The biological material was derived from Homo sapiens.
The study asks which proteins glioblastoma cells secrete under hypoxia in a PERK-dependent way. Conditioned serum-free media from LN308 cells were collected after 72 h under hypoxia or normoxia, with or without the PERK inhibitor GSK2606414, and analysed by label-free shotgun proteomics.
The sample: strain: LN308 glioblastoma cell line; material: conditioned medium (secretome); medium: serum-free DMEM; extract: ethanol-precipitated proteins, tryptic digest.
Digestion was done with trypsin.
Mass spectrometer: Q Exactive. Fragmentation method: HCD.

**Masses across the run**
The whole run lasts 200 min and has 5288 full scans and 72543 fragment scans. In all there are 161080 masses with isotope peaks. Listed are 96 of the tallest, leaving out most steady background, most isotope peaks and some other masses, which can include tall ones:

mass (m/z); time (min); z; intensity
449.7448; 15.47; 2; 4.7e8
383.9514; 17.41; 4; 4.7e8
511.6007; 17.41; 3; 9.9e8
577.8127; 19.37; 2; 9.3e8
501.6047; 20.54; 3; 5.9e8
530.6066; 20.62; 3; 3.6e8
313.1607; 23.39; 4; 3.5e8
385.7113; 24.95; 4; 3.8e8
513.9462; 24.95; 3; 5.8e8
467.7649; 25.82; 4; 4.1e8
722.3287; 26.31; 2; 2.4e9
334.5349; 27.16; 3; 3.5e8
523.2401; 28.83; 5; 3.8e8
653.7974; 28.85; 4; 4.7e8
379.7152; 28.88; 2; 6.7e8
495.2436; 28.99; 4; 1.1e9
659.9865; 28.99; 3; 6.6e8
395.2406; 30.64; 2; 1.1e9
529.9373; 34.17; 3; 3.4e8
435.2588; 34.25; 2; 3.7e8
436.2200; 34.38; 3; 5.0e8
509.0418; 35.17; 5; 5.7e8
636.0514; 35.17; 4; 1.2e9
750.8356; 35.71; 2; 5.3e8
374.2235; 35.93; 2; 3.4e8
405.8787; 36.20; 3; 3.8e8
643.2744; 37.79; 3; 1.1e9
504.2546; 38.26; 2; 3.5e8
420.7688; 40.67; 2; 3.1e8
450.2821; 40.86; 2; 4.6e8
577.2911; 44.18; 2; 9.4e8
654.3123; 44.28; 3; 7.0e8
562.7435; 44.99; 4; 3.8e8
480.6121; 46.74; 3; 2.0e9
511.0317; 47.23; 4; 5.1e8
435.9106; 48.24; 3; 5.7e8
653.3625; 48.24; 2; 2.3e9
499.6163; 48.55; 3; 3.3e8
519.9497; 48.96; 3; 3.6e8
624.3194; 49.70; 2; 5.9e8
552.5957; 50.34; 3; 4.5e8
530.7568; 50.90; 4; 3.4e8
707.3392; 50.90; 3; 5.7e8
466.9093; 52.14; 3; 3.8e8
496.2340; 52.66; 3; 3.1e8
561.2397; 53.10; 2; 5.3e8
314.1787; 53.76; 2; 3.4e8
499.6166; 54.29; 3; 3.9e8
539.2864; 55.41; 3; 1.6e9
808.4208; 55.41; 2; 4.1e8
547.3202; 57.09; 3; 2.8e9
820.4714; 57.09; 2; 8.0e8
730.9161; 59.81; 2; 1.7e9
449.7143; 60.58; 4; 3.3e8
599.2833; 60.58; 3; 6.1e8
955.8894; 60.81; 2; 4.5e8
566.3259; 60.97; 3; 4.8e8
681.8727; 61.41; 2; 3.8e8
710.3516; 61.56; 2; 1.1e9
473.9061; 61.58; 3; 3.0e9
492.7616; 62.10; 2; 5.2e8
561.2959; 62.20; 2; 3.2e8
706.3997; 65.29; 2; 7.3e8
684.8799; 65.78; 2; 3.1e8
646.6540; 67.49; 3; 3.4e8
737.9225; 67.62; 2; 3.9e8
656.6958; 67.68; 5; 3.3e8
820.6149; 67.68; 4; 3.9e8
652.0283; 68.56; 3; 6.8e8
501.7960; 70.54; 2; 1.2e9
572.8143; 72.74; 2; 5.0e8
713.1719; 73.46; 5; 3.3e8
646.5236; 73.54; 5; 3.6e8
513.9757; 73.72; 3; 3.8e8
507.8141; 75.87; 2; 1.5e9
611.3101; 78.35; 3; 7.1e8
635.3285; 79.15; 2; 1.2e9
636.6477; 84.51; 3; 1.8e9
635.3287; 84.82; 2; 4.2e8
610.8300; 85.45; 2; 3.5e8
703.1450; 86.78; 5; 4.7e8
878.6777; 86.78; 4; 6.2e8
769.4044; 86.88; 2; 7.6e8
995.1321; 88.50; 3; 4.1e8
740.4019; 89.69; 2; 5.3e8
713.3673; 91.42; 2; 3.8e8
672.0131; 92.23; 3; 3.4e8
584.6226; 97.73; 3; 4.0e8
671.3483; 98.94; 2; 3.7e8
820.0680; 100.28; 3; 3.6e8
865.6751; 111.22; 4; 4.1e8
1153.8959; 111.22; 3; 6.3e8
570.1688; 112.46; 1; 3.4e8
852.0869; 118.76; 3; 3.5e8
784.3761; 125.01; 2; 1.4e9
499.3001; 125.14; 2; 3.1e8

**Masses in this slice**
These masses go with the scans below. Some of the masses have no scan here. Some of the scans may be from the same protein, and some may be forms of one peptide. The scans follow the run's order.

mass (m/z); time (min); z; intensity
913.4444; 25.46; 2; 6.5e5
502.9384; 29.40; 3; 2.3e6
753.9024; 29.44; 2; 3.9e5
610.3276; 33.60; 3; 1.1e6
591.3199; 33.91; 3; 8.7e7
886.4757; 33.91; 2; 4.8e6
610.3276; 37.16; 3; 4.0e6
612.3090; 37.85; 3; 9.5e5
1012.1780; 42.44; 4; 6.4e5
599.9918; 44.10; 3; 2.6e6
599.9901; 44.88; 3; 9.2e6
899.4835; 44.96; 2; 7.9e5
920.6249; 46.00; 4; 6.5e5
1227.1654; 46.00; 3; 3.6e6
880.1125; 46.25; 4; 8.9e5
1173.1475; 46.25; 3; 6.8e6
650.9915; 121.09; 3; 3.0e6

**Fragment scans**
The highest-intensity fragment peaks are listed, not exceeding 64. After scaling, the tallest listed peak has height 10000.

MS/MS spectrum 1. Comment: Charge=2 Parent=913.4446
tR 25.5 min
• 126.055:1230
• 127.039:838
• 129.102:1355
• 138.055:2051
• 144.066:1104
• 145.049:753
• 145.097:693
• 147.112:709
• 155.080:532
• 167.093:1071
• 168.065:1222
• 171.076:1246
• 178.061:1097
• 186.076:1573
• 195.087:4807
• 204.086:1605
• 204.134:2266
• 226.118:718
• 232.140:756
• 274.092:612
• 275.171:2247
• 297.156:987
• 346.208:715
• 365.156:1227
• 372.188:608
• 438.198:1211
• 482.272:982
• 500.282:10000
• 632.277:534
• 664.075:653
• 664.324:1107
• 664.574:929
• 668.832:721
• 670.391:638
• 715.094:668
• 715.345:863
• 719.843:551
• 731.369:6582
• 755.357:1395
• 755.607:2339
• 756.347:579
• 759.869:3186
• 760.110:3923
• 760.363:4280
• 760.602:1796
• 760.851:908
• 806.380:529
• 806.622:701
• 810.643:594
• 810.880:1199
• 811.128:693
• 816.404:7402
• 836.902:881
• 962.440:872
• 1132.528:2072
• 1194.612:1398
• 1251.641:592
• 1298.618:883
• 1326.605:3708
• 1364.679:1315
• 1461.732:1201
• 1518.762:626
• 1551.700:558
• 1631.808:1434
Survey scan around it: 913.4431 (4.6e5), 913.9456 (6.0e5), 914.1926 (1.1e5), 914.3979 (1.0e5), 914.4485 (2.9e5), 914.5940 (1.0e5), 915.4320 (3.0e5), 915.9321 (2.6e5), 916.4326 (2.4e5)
Explained peaks: 147.112 = y1, 204.134 = y2, 275.171 = y3, 346.208 = y4, 500.282 = y6, 670.391 = y8, 1194.612 = y13, 1251.641 = y14, 1364.679 = y15, 1461.732 = y16, 731.369 = y16++, 1518.762 = y17, 1631.808 = y18, 816.404 = y18++, 195.087 = b2, 365.156 = b4, 632.277 = b7, 1326.605 = b14, 129.102 = y1-H2O, 167.093 = a2, 1298.618 = a14, 155.080 = int. GP, 171.076 = int. P[Oxidation]G, 226.118 = int. PGA, 297.156 = int. PGAA, 438.198 = int. P[Oxidation]GPP[Oxidation]G
Rank 1: GHP[Oxidation]GPP[Oxidation]GPP[Oxidation]GEQGLPGAAGK, 0.70
Protein: Collagen alpha-1(XI) chain (COL11A1, P12107), if the peptide is right

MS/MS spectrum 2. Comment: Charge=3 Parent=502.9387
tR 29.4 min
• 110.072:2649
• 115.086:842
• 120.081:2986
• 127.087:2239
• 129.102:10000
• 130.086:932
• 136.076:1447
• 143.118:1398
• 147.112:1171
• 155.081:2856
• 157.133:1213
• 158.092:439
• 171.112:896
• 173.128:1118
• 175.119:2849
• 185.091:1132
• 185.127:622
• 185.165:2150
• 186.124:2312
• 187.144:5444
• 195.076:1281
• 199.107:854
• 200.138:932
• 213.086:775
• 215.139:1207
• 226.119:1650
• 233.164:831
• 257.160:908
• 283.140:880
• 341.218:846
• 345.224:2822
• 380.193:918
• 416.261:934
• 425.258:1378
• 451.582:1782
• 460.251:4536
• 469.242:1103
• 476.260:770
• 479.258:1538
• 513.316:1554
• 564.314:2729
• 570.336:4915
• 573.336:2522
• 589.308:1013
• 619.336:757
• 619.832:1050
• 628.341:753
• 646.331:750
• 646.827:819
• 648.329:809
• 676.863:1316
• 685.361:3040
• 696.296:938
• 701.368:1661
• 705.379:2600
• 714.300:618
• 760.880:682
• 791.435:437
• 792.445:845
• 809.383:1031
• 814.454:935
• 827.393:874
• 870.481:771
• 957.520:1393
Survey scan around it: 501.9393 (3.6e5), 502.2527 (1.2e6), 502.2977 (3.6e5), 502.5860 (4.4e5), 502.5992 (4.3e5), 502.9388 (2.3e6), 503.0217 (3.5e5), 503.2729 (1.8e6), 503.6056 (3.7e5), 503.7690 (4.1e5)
Explained peaks: 175.119 = y1, 345.224 = y3, 416.261 = y4, 513.316 = y5, 257.160 = y5++, 570.336 = y6, 685.361 = y7, 870.481 = y9, 957.520 = y10, 479.258 = y10++, 564.314 = y12++, 628.341 = y13++, 676.863 = y14++, 451.582 = y14+++, 705.379 = y15++, 155.081 = b2, 380.193 = b4, 469.242 = b10++, 158.092 = y1-NH3, 619.336 = y13-H2O++, 619.832 = y13-NH3++, 127.087 = a2, 226.119 = int. GPA, 283.140 = int. GPQ
Rank 1: PGPQGISGKDGPAGLR, 0.99
Protein: Collagen alpha-1(XI) chain (COL11A1, P12107)

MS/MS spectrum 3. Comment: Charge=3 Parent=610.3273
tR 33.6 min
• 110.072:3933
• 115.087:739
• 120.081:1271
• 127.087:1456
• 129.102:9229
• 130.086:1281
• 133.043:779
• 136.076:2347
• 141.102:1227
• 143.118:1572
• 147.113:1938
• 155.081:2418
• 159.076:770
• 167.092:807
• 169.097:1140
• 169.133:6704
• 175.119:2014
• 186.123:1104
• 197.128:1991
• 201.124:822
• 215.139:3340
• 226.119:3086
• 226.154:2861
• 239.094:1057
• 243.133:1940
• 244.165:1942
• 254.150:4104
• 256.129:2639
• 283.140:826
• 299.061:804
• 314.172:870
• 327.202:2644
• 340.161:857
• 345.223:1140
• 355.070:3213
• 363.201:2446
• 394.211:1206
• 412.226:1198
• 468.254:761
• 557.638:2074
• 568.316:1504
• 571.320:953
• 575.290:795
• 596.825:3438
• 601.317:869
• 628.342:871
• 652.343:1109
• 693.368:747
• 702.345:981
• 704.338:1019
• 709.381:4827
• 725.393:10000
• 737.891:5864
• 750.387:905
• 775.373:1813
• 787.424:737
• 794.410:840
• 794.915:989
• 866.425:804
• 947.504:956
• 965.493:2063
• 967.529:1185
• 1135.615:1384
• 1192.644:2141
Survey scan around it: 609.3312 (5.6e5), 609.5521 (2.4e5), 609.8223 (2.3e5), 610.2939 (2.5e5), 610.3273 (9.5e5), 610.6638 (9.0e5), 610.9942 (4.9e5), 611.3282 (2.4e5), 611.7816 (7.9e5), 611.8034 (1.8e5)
Explained peaks: 175.119 = y1, 345.223 = y3, 571.320 = y5, 628.342 = y6, 725.393 = y7, 363.201 = y7++, 967.529 = y9, 1135.615 = y11, 568.316 = y11++, 1192.644 = y12, 596.825 = y12++, 709.381 = y14++, 737.891 = y15++, 787.424 = y16++, 557.638 = y17+++, 159.076 = b2, 256.129 = b3, 601.317 = b13++, 652.343 = y13-NH3++, 394.211 = b5-H2O, 226.119 = int. GPA, 254.150 = int. GPV, 283.140 = int. GPQ, 340.161 = int. GPQG
Rank 1: TGPVGPQGPAGK[Carbamidomethyl]PGPEGLR, 0.75
Protein: Collagen alpha-1(XI) chain (COL11A1, P12107), if the peptide is right

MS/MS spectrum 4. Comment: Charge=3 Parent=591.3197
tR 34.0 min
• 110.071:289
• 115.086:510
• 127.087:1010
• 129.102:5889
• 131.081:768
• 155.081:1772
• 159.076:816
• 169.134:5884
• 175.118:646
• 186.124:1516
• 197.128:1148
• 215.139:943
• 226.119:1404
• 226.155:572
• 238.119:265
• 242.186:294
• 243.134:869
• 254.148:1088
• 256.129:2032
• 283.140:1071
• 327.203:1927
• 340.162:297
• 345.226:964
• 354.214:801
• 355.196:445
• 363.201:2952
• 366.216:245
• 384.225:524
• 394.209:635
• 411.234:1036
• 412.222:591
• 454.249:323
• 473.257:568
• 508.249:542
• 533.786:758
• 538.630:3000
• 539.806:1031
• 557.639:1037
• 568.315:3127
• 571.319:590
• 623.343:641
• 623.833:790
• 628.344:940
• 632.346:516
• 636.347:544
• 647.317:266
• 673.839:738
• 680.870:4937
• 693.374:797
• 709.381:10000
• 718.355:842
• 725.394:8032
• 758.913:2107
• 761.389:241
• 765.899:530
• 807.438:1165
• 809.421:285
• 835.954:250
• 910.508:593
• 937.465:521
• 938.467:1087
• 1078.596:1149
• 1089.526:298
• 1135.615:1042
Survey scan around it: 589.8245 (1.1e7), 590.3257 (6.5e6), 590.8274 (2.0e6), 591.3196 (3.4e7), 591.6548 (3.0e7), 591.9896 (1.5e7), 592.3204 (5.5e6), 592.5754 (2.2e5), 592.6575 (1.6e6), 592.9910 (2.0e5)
Explained peaks: 175.118 = y1, 345.226 = y3, 571.319 = y5, 628.344 = y6, 725.394 = y7, 363.201 = y7++, 910.508 = y9, 1078.596 = y11, 539.806 = y11++, 1135.615 = y12, 568.315 = y12++, 632.346 = y13++, 680.870 = y14++, 709.381 = y15++, 758.913 = y16++, 807.438 = y17++, 538.630 = y17+++, 835.954 = y18++, 557.639 = y18+++, 159.076 = b2, 256.129 = b3, 355.196 = b4, 412.222 = b5, 623.343 = y13-H2O++, 623.833 = y13-NH3++, 238.119 = b3-H2O, 394.209 = b5-H2O, 131.081 = a2, 327.203 = a4, 384.225 = a5, 127.087 = int. GP-CO, 155.081 = int. GP, 169.134 = int. PV-CO, 186.124 = int. GK, 197.128 = int. PV, 226.119 = int. PQ, 226.155 = int. KP, 254.148 = int. GPV, 283.140 = int. GPQ, 340.162 = int. GPQG, 354.214 = int. PAGK, 508.249 = int. PQGPAG
Rank 1: TGPVGPQGPAGKPGPEGLR, 0.99
Protein: Collagen alpha-1(XI) chain (COL11A1, P12107)

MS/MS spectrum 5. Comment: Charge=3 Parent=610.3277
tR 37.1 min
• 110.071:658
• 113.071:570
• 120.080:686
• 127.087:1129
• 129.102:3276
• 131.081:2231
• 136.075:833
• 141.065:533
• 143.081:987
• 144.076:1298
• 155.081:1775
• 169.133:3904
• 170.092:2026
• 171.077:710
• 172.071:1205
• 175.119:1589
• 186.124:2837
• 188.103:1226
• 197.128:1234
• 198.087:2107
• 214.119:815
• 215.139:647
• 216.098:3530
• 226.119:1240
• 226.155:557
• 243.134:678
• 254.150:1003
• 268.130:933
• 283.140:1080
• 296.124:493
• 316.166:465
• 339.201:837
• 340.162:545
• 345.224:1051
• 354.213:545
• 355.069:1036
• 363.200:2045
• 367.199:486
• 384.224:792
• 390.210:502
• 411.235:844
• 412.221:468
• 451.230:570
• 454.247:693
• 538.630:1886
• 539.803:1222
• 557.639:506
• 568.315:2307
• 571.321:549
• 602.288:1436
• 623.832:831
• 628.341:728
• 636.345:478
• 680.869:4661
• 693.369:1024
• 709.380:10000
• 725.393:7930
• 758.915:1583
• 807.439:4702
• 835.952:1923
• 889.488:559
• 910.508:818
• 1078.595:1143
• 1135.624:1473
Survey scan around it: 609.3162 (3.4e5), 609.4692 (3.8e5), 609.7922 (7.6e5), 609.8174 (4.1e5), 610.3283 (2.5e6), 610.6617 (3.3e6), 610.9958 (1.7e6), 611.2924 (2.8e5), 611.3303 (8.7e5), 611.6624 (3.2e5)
Against scan 4, the neutral mass is about 57.02 Da heavier. Recurring here: scan 4's y12++, y14++, y15++, y16++, y17++, y17+++, y18++ and y18+++. Shifted by that mass: that scan's b2 to 216.098, b4 to 412.221.
Explained peaks: 175.119 = y1, 345.224 = y3, 571.321 = y5, 628.341 = y6, 725.393 = y7, 363.200 = y7++, 910.508 = y9, 1078.595 = y11, 539.803 = y11++, 1135.624 = y12, 568.315 = y12++, 680.869 = y14++, 709.380 = y15++, 758.915 = y16++, 807.439 = y17++, 538.630 = y17+++, 835.952 = y18++, 557.639 = y18+++, 216.098 = b2, 412.221 = b4, 623.832 = y13-NH3++, 198.087 = b2-H2O, 451.230 = b5-H2O, 131.081 = a1, 188.103 = a2, 384.224 = a4, 127.087 = int. GP-CO, 155.081 = int. GP, 169.133 = int. PV-CO, 186.124 = int. GK, 197.128 = int. PV, 226.119 = int. PQ, 226.155 = int. KP, 254.150 = int. GPV, 283.140 = int. GPQ, 340.162 = int. GPQG, 354.213 = int. PAGK
Rank 1: [Carbamidomethyl]-TGPVGPQGPAGKPGPEGLR, 0.70
Protein: Collagen alpha-1(XI) chain (COL11A1, P12107), if the peptide is right

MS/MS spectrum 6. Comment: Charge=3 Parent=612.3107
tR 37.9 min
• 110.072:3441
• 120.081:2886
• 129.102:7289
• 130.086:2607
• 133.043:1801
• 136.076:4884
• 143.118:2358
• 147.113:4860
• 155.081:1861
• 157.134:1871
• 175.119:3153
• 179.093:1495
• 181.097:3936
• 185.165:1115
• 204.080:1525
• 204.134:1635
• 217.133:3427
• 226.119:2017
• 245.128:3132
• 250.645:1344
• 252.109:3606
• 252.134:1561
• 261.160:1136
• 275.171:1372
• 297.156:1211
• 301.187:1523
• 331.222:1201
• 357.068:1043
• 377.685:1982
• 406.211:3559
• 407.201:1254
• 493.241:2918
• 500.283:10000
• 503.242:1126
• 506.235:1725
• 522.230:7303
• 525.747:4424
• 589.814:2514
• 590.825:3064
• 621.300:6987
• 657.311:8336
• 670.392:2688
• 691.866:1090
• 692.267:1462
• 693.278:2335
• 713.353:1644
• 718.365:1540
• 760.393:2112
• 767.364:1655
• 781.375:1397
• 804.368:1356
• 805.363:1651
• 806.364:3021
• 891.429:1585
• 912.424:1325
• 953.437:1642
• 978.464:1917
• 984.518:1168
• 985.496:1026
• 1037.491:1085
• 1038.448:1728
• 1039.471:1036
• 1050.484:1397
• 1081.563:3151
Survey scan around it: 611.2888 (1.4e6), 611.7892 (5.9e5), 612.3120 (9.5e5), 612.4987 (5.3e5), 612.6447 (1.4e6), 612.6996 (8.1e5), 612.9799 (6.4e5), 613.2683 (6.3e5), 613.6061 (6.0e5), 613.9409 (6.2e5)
Explained peaks: 147.113 = y1, 204.134 = y2, 275.171 = y3, 500.283 = y6, 250.645 = y6++, 670.392 = y8, 984.518 = y11, 1081.563 = y12, 589.814 = y13++, 252.109 = b2, 657.311 = b7, 377.685 = b8++, 129.102 = y1-H2O, 130.086 = y1-NH3, 226.119 = int. PGA, 252.134 = int. PGP, 297.156 = int. PGAA, 406.211 = int. PGPPG, 110.072 = H immonium
Rank 1: [Carbamidomethyl]-GHPGPPGPPGEQGLPGAAGK, 0.45; or GH[Carbamidomethyl]PGPPGPPGEQGLPGAAGK, 0.30
Protein: Collagen alpha-1(XI) chain (COL11A1, P12107), if the peptide is right

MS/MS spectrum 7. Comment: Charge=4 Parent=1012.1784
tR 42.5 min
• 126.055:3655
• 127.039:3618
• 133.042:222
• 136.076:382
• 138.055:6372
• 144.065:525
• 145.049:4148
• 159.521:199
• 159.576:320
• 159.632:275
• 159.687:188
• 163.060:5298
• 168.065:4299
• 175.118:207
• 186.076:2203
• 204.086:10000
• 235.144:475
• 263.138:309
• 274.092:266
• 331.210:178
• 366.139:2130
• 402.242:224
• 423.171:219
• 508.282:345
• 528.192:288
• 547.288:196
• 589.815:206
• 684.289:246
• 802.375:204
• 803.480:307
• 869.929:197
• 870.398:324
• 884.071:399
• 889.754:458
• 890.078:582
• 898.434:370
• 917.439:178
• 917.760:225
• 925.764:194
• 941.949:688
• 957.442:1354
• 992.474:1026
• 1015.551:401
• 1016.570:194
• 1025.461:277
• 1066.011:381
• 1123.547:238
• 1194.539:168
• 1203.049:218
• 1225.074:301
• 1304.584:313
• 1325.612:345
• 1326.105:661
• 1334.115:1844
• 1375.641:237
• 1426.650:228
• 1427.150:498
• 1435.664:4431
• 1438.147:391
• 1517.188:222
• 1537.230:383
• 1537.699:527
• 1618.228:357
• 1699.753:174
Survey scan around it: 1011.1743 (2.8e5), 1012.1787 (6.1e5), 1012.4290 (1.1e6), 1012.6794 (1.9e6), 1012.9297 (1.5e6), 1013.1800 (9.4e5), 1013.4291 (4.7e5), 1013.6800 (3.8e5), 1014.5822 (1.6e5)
Explained peaks: 175.118 = y1, 331.210 = y3, 547.288 = y5, 803.480 = y7, 402.242 = y7++, 1015.551 = y9, 508.282 = y9++, 589.815 = y10++, 869.929 = y15++, 898.434 = y16++, 941.949 = y17++, 992.474 = y18++, 1066.011 = y19++, 1203.049 = y21++, 802.375 = y21+++, 263.138 = b2, 423.171 = b3, 684.289 = b5, 1194.539 = y21-NH3++, 235.144 = a2, 138.055 = ox HexNAc fragment, 144.065 = ox HexNAc fragment, 168.065 = ox HexNAc-2H2O, 186.076 = ox HexNAc-H2O, 204.086 = ox HexNAc, 366.139 = ox HexHexNAc, 528.192 = ox Hex2HexNAc, 889.754 = Y0+++, 957.442 = Y1+++, 1334.115 = Y0++, 1435.664 = Y1++, 1618.228 = Y3++, 133.042 = C(cam) immonium, 136.076 = Y immonium
Rank 1: VYC[Carbamidomethyl]N[Glycan:HexNAc2Hex6]FTSGGETC[Carbamidomethyl]IYPDKKSEGVR, 0.90
Protein: Collagen alpha-1(XI) chain (COL11A1, P12107)

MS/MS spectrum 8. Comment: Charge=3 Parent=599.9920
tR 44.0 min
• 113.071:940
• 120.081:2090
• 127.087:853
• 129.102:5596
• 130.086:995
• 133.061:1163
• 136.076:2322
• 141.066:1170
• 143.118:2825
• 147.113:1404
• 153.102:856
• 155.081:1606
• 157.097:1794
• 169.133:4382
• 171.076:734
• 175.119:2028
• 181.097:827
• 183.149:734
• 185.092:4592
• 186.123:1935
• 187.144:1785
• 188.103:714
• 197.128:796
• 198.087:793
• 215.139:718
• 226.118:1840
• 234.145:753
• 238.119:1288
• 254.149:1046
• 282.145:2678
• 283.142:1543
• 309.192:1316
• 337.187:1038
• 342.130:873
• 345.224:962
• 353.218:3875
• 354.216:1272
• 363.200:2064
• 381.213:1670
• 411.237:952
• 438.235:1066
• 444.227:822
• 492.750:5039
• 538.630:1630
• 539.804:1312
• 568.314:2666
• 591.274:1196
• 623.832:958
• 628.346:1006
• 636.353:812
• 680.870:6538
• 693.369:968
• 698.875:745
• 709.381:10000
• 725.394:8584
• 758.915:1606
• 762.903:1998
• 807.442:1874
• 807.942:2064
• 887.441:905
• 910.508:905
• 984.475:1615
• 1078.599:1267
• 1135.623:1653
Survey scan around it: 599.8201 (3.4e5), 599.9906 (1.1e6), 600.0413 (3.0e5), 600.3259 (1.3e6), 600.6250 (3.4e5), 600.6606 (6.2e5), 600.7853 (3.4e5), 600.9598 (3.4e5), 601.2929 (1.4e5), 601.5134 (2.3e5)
Relative to scan 4, this peptide measures about 26.02 Da heavier. The peaks in common include that scan's y11++, y12, y12++, y14++, y15++, y16++, y17++ and y17+++. Shifted by that mass: scan 4's b2 to 185.092, b3 to 282.145, b4 to 381.213, b5 to 438.235.
Explained peaks: 175.119 = y1, 345.224 = y3, 628.346 = y6, 725.394 = y7, 363.200 = y7++, 910.508 = y9, 1078.599 = y11, 539.804 = y11++, 1135.623 = y12, 568.314 = y12++, 680.870 = y14++, 709.381 = y15++, 758.915 = y16++, 807.442 = y17++, 538.630 = y17+++, 185.092 = b2, 282.145 = b3, 381.213 = b4, 438.235 = b5, 623.832 = y13-NH3++, 157.097 = a2, 254.149 = a3, 353.218 = a4, 127.087 = int. GP-CO, 155.081 = int. GP, 169.133 = int. PV-CO, 186.123 = int. GK, 197.128 = int. PV, 226.118 = int. PQ, 283.142 = int. GPQ, 354.216 = int. PAGK, 807.942 = y17++ isotope
Rank 1: [Delta:H(2)C(2)]-TGPVGPQGPAGKPGPEGLR, 0.70
Protein: Collagen alpha-1(XI) chain (COL11A1, P12107), if the peptide is right

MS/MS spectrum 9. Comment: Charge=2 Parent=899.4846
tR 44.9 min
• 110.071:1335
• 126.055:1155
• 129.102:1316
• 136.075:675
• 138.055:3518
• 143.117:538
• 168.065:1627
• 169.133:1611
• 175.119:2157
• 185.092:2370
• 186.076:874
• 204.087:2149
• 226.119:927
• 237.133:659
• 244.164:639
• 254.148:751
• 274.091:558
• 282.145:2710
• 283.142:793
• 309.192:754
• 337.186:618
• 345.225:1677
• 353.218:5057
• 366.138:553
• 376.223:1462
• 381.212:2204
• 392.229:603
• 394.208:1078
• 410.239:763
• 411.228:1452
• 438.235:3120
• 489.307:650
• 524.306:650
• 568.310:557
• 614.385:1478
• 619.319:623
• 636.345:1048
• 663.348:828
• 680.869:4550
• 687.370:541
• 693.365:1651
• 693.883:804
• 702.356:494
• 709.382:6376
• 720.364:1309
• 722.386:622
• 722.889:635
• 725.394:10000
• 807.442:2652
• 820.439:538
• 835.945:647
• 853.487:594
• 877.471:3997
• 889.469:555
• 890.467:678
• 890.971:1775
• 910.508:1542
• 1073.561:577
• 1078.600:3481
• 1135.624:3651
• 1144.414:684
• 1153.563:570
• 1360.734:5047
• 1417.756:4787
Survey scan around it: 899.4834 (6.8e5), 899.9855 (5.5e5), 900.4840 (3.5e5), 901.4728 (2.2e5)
Against scan 4, this peptide measures about 26.02 Da heavier. The peaks in common include that scan's y9, y11, y12, y12++, y14++, y15++, y17++ and y18++. Moved by the same mass: scan 4's b2 to 185.092, b3 to 282.145, b4 to 381.212, b5 to 438.235.
Explained peaks: 175.119 = y1, 345.225 = y3, 725.394 = y7, 853.487 = y8, 910.508 = y9, 1078.600 = y11, 1135.624 = y12, 568.310 = y12++, 1360.734 = y14, 680.869 = y14++, 1417.756 = y15, 709.382 = y15++, 807.442 = y17++, 835.945 = y18++, 185.092 = b2, 282.145 = b3, 381.212 = b4, 438.235 = b5, 663.348 = b7, 720.364 = b8, 702.356 = b8-H2O, 254.148 = a3, 353.218 = a4, 410.239 = a5, 890.971 = parent-NH3++, 226.119 = int. PQ, 283.142 = int. GPQ
Rank 1: [Delta:H(2)C(2)]-TGPVGPQGPAGKPGPEGLR, 0.85
Protein: Collagen alpha-1(XI) chain (COL11A1, P12107)

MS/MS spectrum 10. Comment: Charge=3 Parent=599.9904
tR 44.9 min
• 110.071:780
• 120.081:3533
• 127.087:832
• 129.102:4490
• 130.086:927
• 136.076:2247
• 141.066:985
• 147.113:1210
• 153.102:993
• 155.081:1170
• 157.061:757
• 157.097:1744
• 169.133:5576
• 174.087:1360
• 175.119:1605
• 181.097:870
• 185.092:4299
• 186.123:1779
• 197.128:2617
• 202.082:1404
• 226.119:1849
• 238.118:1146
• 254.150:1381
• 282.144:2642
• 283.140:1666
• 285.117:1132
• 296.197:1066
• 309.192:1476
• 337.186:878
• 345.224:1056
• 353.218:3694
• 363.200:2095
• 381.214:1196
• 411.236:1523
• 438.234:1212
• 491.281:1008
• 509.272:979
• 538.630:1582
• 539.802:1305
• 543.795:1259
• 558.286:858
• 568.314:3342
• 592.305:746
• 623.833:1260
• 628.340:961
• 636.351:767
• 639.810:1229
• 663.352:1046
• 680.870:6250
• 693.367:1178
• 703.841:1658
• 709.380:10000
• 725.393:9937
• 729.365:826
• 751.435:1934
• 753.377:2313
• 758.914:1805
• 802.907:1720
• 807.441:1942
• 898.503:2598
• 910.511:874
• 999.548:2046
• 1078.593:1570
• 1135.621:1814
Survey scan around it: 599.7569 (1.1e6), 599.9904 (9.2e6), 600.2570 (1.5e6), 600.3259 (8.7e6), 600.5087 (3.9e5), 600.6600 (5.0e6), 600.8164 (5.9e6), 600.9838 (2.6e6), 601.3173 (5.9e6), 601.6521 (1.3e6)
Same neutral mass as scan 9, in a different charge state and at about the same time. Shared peaks include scan 9's y7, y9, y11, y12, y12++, y14++, y15++ and y17++.
Explained peaks: 175.119 = y1, 345.224 = y3, 628.340 = y6, 725.393 = y7, 363.200 = y7++, 910.511 = y9, 491.281 = y10++, 1078.593 = y11, 539.802 = y11++, 1135.621 = y12, 568.314 = y12++, 680.870 = y14++, 709.380 = y15++, 758.914 = y16++, 807.441 = y17++, 538.630 = y17+++, 185.092 = b2, 282.144 = b3, 381.214 = b4, 438.234 = b5, 663.352 = b7, 623.833 = y13-NH3++, 157.097 = a2, 254.150 = a3, 353.218 = a4, 127.087 = int. GP-CO, 155.081 = int. GP, 169.133 = int. PV-CO, 186.123 = int. GK, 197.128 = int. PV, 226.119 = int. PQ, 283.140 = int. GPQ
Rank 1: [Delta:H(2)C(2)]-TGPVGPQGPAGKPGPEGLR, 0.70
Protein: Collagen alpha-1(XI) chain (COL11A1, P12107), if the peptide is right

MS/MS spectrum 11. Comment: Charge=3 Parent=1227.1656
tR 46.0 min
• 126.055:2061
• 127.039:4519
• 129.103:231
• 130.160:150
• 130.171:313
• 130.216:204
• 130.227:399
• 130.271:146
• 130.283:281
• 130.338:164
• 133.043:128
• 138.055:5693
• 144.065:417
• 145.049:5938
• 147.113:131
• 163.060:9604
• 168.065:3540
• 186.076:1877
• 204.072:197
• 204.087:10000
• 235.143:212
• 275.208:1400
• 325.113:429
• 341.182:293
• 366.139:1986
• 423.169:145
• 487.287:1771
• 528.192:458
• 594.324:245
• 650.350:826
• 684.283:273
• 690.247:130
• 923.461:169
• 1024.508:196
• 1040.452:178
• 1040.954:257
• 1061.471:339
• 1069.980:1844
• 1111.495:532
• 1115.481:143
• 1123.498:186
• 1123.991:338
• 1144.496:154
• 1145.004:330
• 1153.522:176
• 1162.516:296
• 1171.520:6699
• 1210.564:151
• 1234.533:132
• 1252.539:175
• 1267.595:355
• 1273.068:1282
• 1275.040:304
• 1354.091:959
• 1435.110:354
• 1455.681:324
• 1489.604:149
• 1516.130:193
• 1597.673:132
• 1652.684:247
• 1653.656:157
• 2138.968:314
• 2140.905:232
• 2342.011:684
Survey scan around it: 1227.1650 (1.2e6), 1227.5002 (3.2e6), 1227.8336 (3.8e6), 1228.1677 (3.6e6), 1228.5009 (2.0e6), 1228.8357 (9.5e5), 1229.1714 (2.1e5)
Explained peaks: 147.113 = y1, 275.208 = y2, 487.287 = y4, 650.350 = y5, 923.461 = y7, 1024.508 = y8, 1210.564 = y10, 1267.595 = y11, 1455.681 = y13, 423.169 = b3, 684.283 = b5, 1489.604 = b13, 1652.684 = b14, 129.103 = y1-H2O, 235.143 = a2, 138.055 = ox HexNAc fragment, 144.065 = ox HexNAc fragment, 168.065 = ox HexNAc-2H2O, 186.076 = ox HexNAc-H2O, 204.087 = ox HexNAc, 366.139 = ox HexHexNAc, 528.192 = ox Hex2HexNAc, 1069.980 = Y0++, 1171.520 = Y1++, 1273.068 = Y2++, 1354.091 = Y3++, 1435.110 = Y4++, 1516.130 = Y5++, 2138.968 = Y0, 2342.011 = Y1, 341.182 = int. PDK, 133.043 = C(cam) immonium
Rank 1: VYC[Carbamidomethyl]N[Glycan:HexNAc2Hex7]FTSGGETC[Carbamidomethyl]IYPDKK, 0.90
Protein: Collagen alpha-1(XI) chain (COL11A1, P12107)

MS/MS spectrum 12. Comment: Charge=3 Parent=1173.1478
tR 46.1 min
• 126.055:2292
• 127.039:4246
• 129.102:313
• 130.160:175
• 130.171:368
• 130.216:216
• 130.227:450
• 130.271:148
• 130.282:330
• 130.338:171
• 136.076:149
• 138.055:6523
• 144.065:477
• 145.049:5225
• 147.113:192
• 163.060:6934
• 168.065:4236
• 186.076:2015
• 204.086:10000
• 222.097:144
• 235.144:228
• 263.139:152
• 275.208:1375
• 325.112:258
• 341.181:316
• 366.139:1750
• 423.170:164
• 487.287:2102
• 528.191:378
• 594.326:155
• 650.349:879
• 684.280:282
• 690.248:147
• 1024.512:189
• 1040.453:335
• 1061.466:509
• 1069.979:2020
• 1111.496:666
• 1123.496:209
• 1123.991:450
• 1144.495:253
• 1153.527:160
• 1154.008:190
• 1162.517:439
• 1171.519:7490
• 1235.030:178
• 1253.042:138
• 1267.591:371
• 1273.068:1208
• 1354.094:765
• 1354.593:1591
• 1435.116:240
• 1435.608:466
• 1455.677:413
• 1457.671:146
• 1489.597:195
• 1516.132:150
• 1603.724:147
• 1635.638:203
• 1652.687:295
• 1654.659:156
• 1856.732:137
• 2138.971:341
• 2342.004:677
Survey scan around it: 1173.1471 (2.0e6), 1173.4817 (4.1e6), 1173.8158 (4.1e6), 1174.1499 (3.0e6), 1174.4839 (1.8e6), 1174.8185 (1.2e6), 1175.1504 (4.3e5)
Explained peaks: 147.113 = y1, 275.208 = y2, 487.287 = y4, 650.349 = y5, 1024.512 = y8, 1267.591 = y11, 1455.677 = y13, 263.139 = b2, 423.170 = b3, 684.280 = b5, 1489.597 = b13, 129.102 = y1-H2O, 1635.638 = b14-NH3, 235.144 = a2, 138.055 = ox HexNAc fragment, 144.065 = ox HexNAc fragment, 168.065 = ox HexNAc-2H2O, 186.076 = ox HexNAc-H2O, 204.086 = ox HexNAc, 366.139 = ox HexHexNAc, 528.191 = ox Hex2HexNAc, 1069.979 = Y0++, 1171.519 = Y1++, 1273.068 = Y2++, 1354.094 = Y3++, 1435.116 = Y4++, 1516.132 = Y5++, 341.181 = int. PDK, 136.076 = Y immonium, 1354.593 = Y3++ isotope, 1435.608 = Y4++ isotope
Rank 1: VYC[Carbamidomethyl]N[Glycan:HexNAc2Hex6]FTSGGETC[Carbamidomethyl]IYPDKK, 0.90
Protein: Collagen alpha-1(XI) chain (COL11A1, P12107)

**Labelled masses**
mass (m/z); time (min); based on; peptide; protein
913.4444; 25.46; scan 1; GHP[Oxidation]GPP[Oxidation]GPP[Oxidation]GEQGLPGAAGK (uncertain); COL11A1, if the peptide is right
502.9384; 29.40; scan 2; PGPQGISGKDGPAGLR; COL11A1
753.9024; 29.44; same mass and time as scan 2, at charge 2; PGPQGISGKDGPAGLR; COL11A1
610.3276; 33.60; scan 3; TGPVGPQGPAGK[Carbamidomethyl]PGPEGLR (uncertain); COL11A1, if the peptide is right
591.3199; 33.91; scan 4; TGPVGPQGPAGKPGPEGLR; COL11A1
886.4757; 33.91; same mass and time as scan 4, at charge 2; TGPVGPQGPAGKPGPEGLR; COL11A1
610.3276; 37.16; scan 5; [Carbamidomethyl]-TGPVGPQGPAGKPGPEGLR (uncertain); COL11A1, if the peptide is right
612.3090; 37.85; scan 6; [Carbamidomethyl]-GHPGPPGPPGEQGLPGAAGK (only a guess); COL11A1, if the peptide is right
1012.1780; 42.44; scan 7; VYC[Carbamidomethyl]N[Glycan:HexNAc2Hex6]FTSGGETC[Carbamidomethyl]IYPDKKSEGVR; COL11A1
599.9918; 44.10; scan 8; [Delta:H(2)C(2)]-TGPVGPQGPAGKPGPEGLR (uncertain); COL11A1, if the peptide is right
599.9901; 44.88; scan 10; [Delta:H(2)C(2)]-TGPVGPQGPAGKPGPEGLR (uncertain); COL11A1, if the peptide is right
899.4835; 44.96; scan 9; [Delta:H(2)C(2)]-TGPVGPQGPAGKPGPEGLR; COL11A1
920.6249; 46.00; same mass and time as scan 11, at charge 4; VYC[Carbamidomethyl]N[Glycan:HexNAc2Hex7]FTSGGETC[Carbamidomethyl]IYPDKK; COL11A1
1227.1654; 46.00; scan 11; VYC[Carbamidomethyl]N[Glycan:HexNAc2Hex7]FTSGGETC[Carbamidomethyl]IYPDKK; COL11A1
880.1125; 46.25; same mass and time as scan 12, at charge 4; VYC[Carbamidomethyl]N[Glycan:HexNAc2Hex6]FTSGGETC[Carbamidomethyl]IYPDKK; COL11A1
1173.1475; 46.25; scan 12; VYC[Carbamidomethyl]N[Glycan:HexNAc2Hex6]FTSGGETC[Carbamidomethyl]IYPDKK; COL11A1
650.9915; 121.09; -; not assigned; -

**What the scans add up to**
- Scans 2, 4, 7, 9, 11 and 12: 4 peptides of Collagen alpha-1(XI) chain (COL11A1, P12107). These scans cover residues 1011-1026, 1392-1410 and 1637-1659 of its 1806 residues. Scans 1, 3, 5, 6, 8 and 10 may belong here too.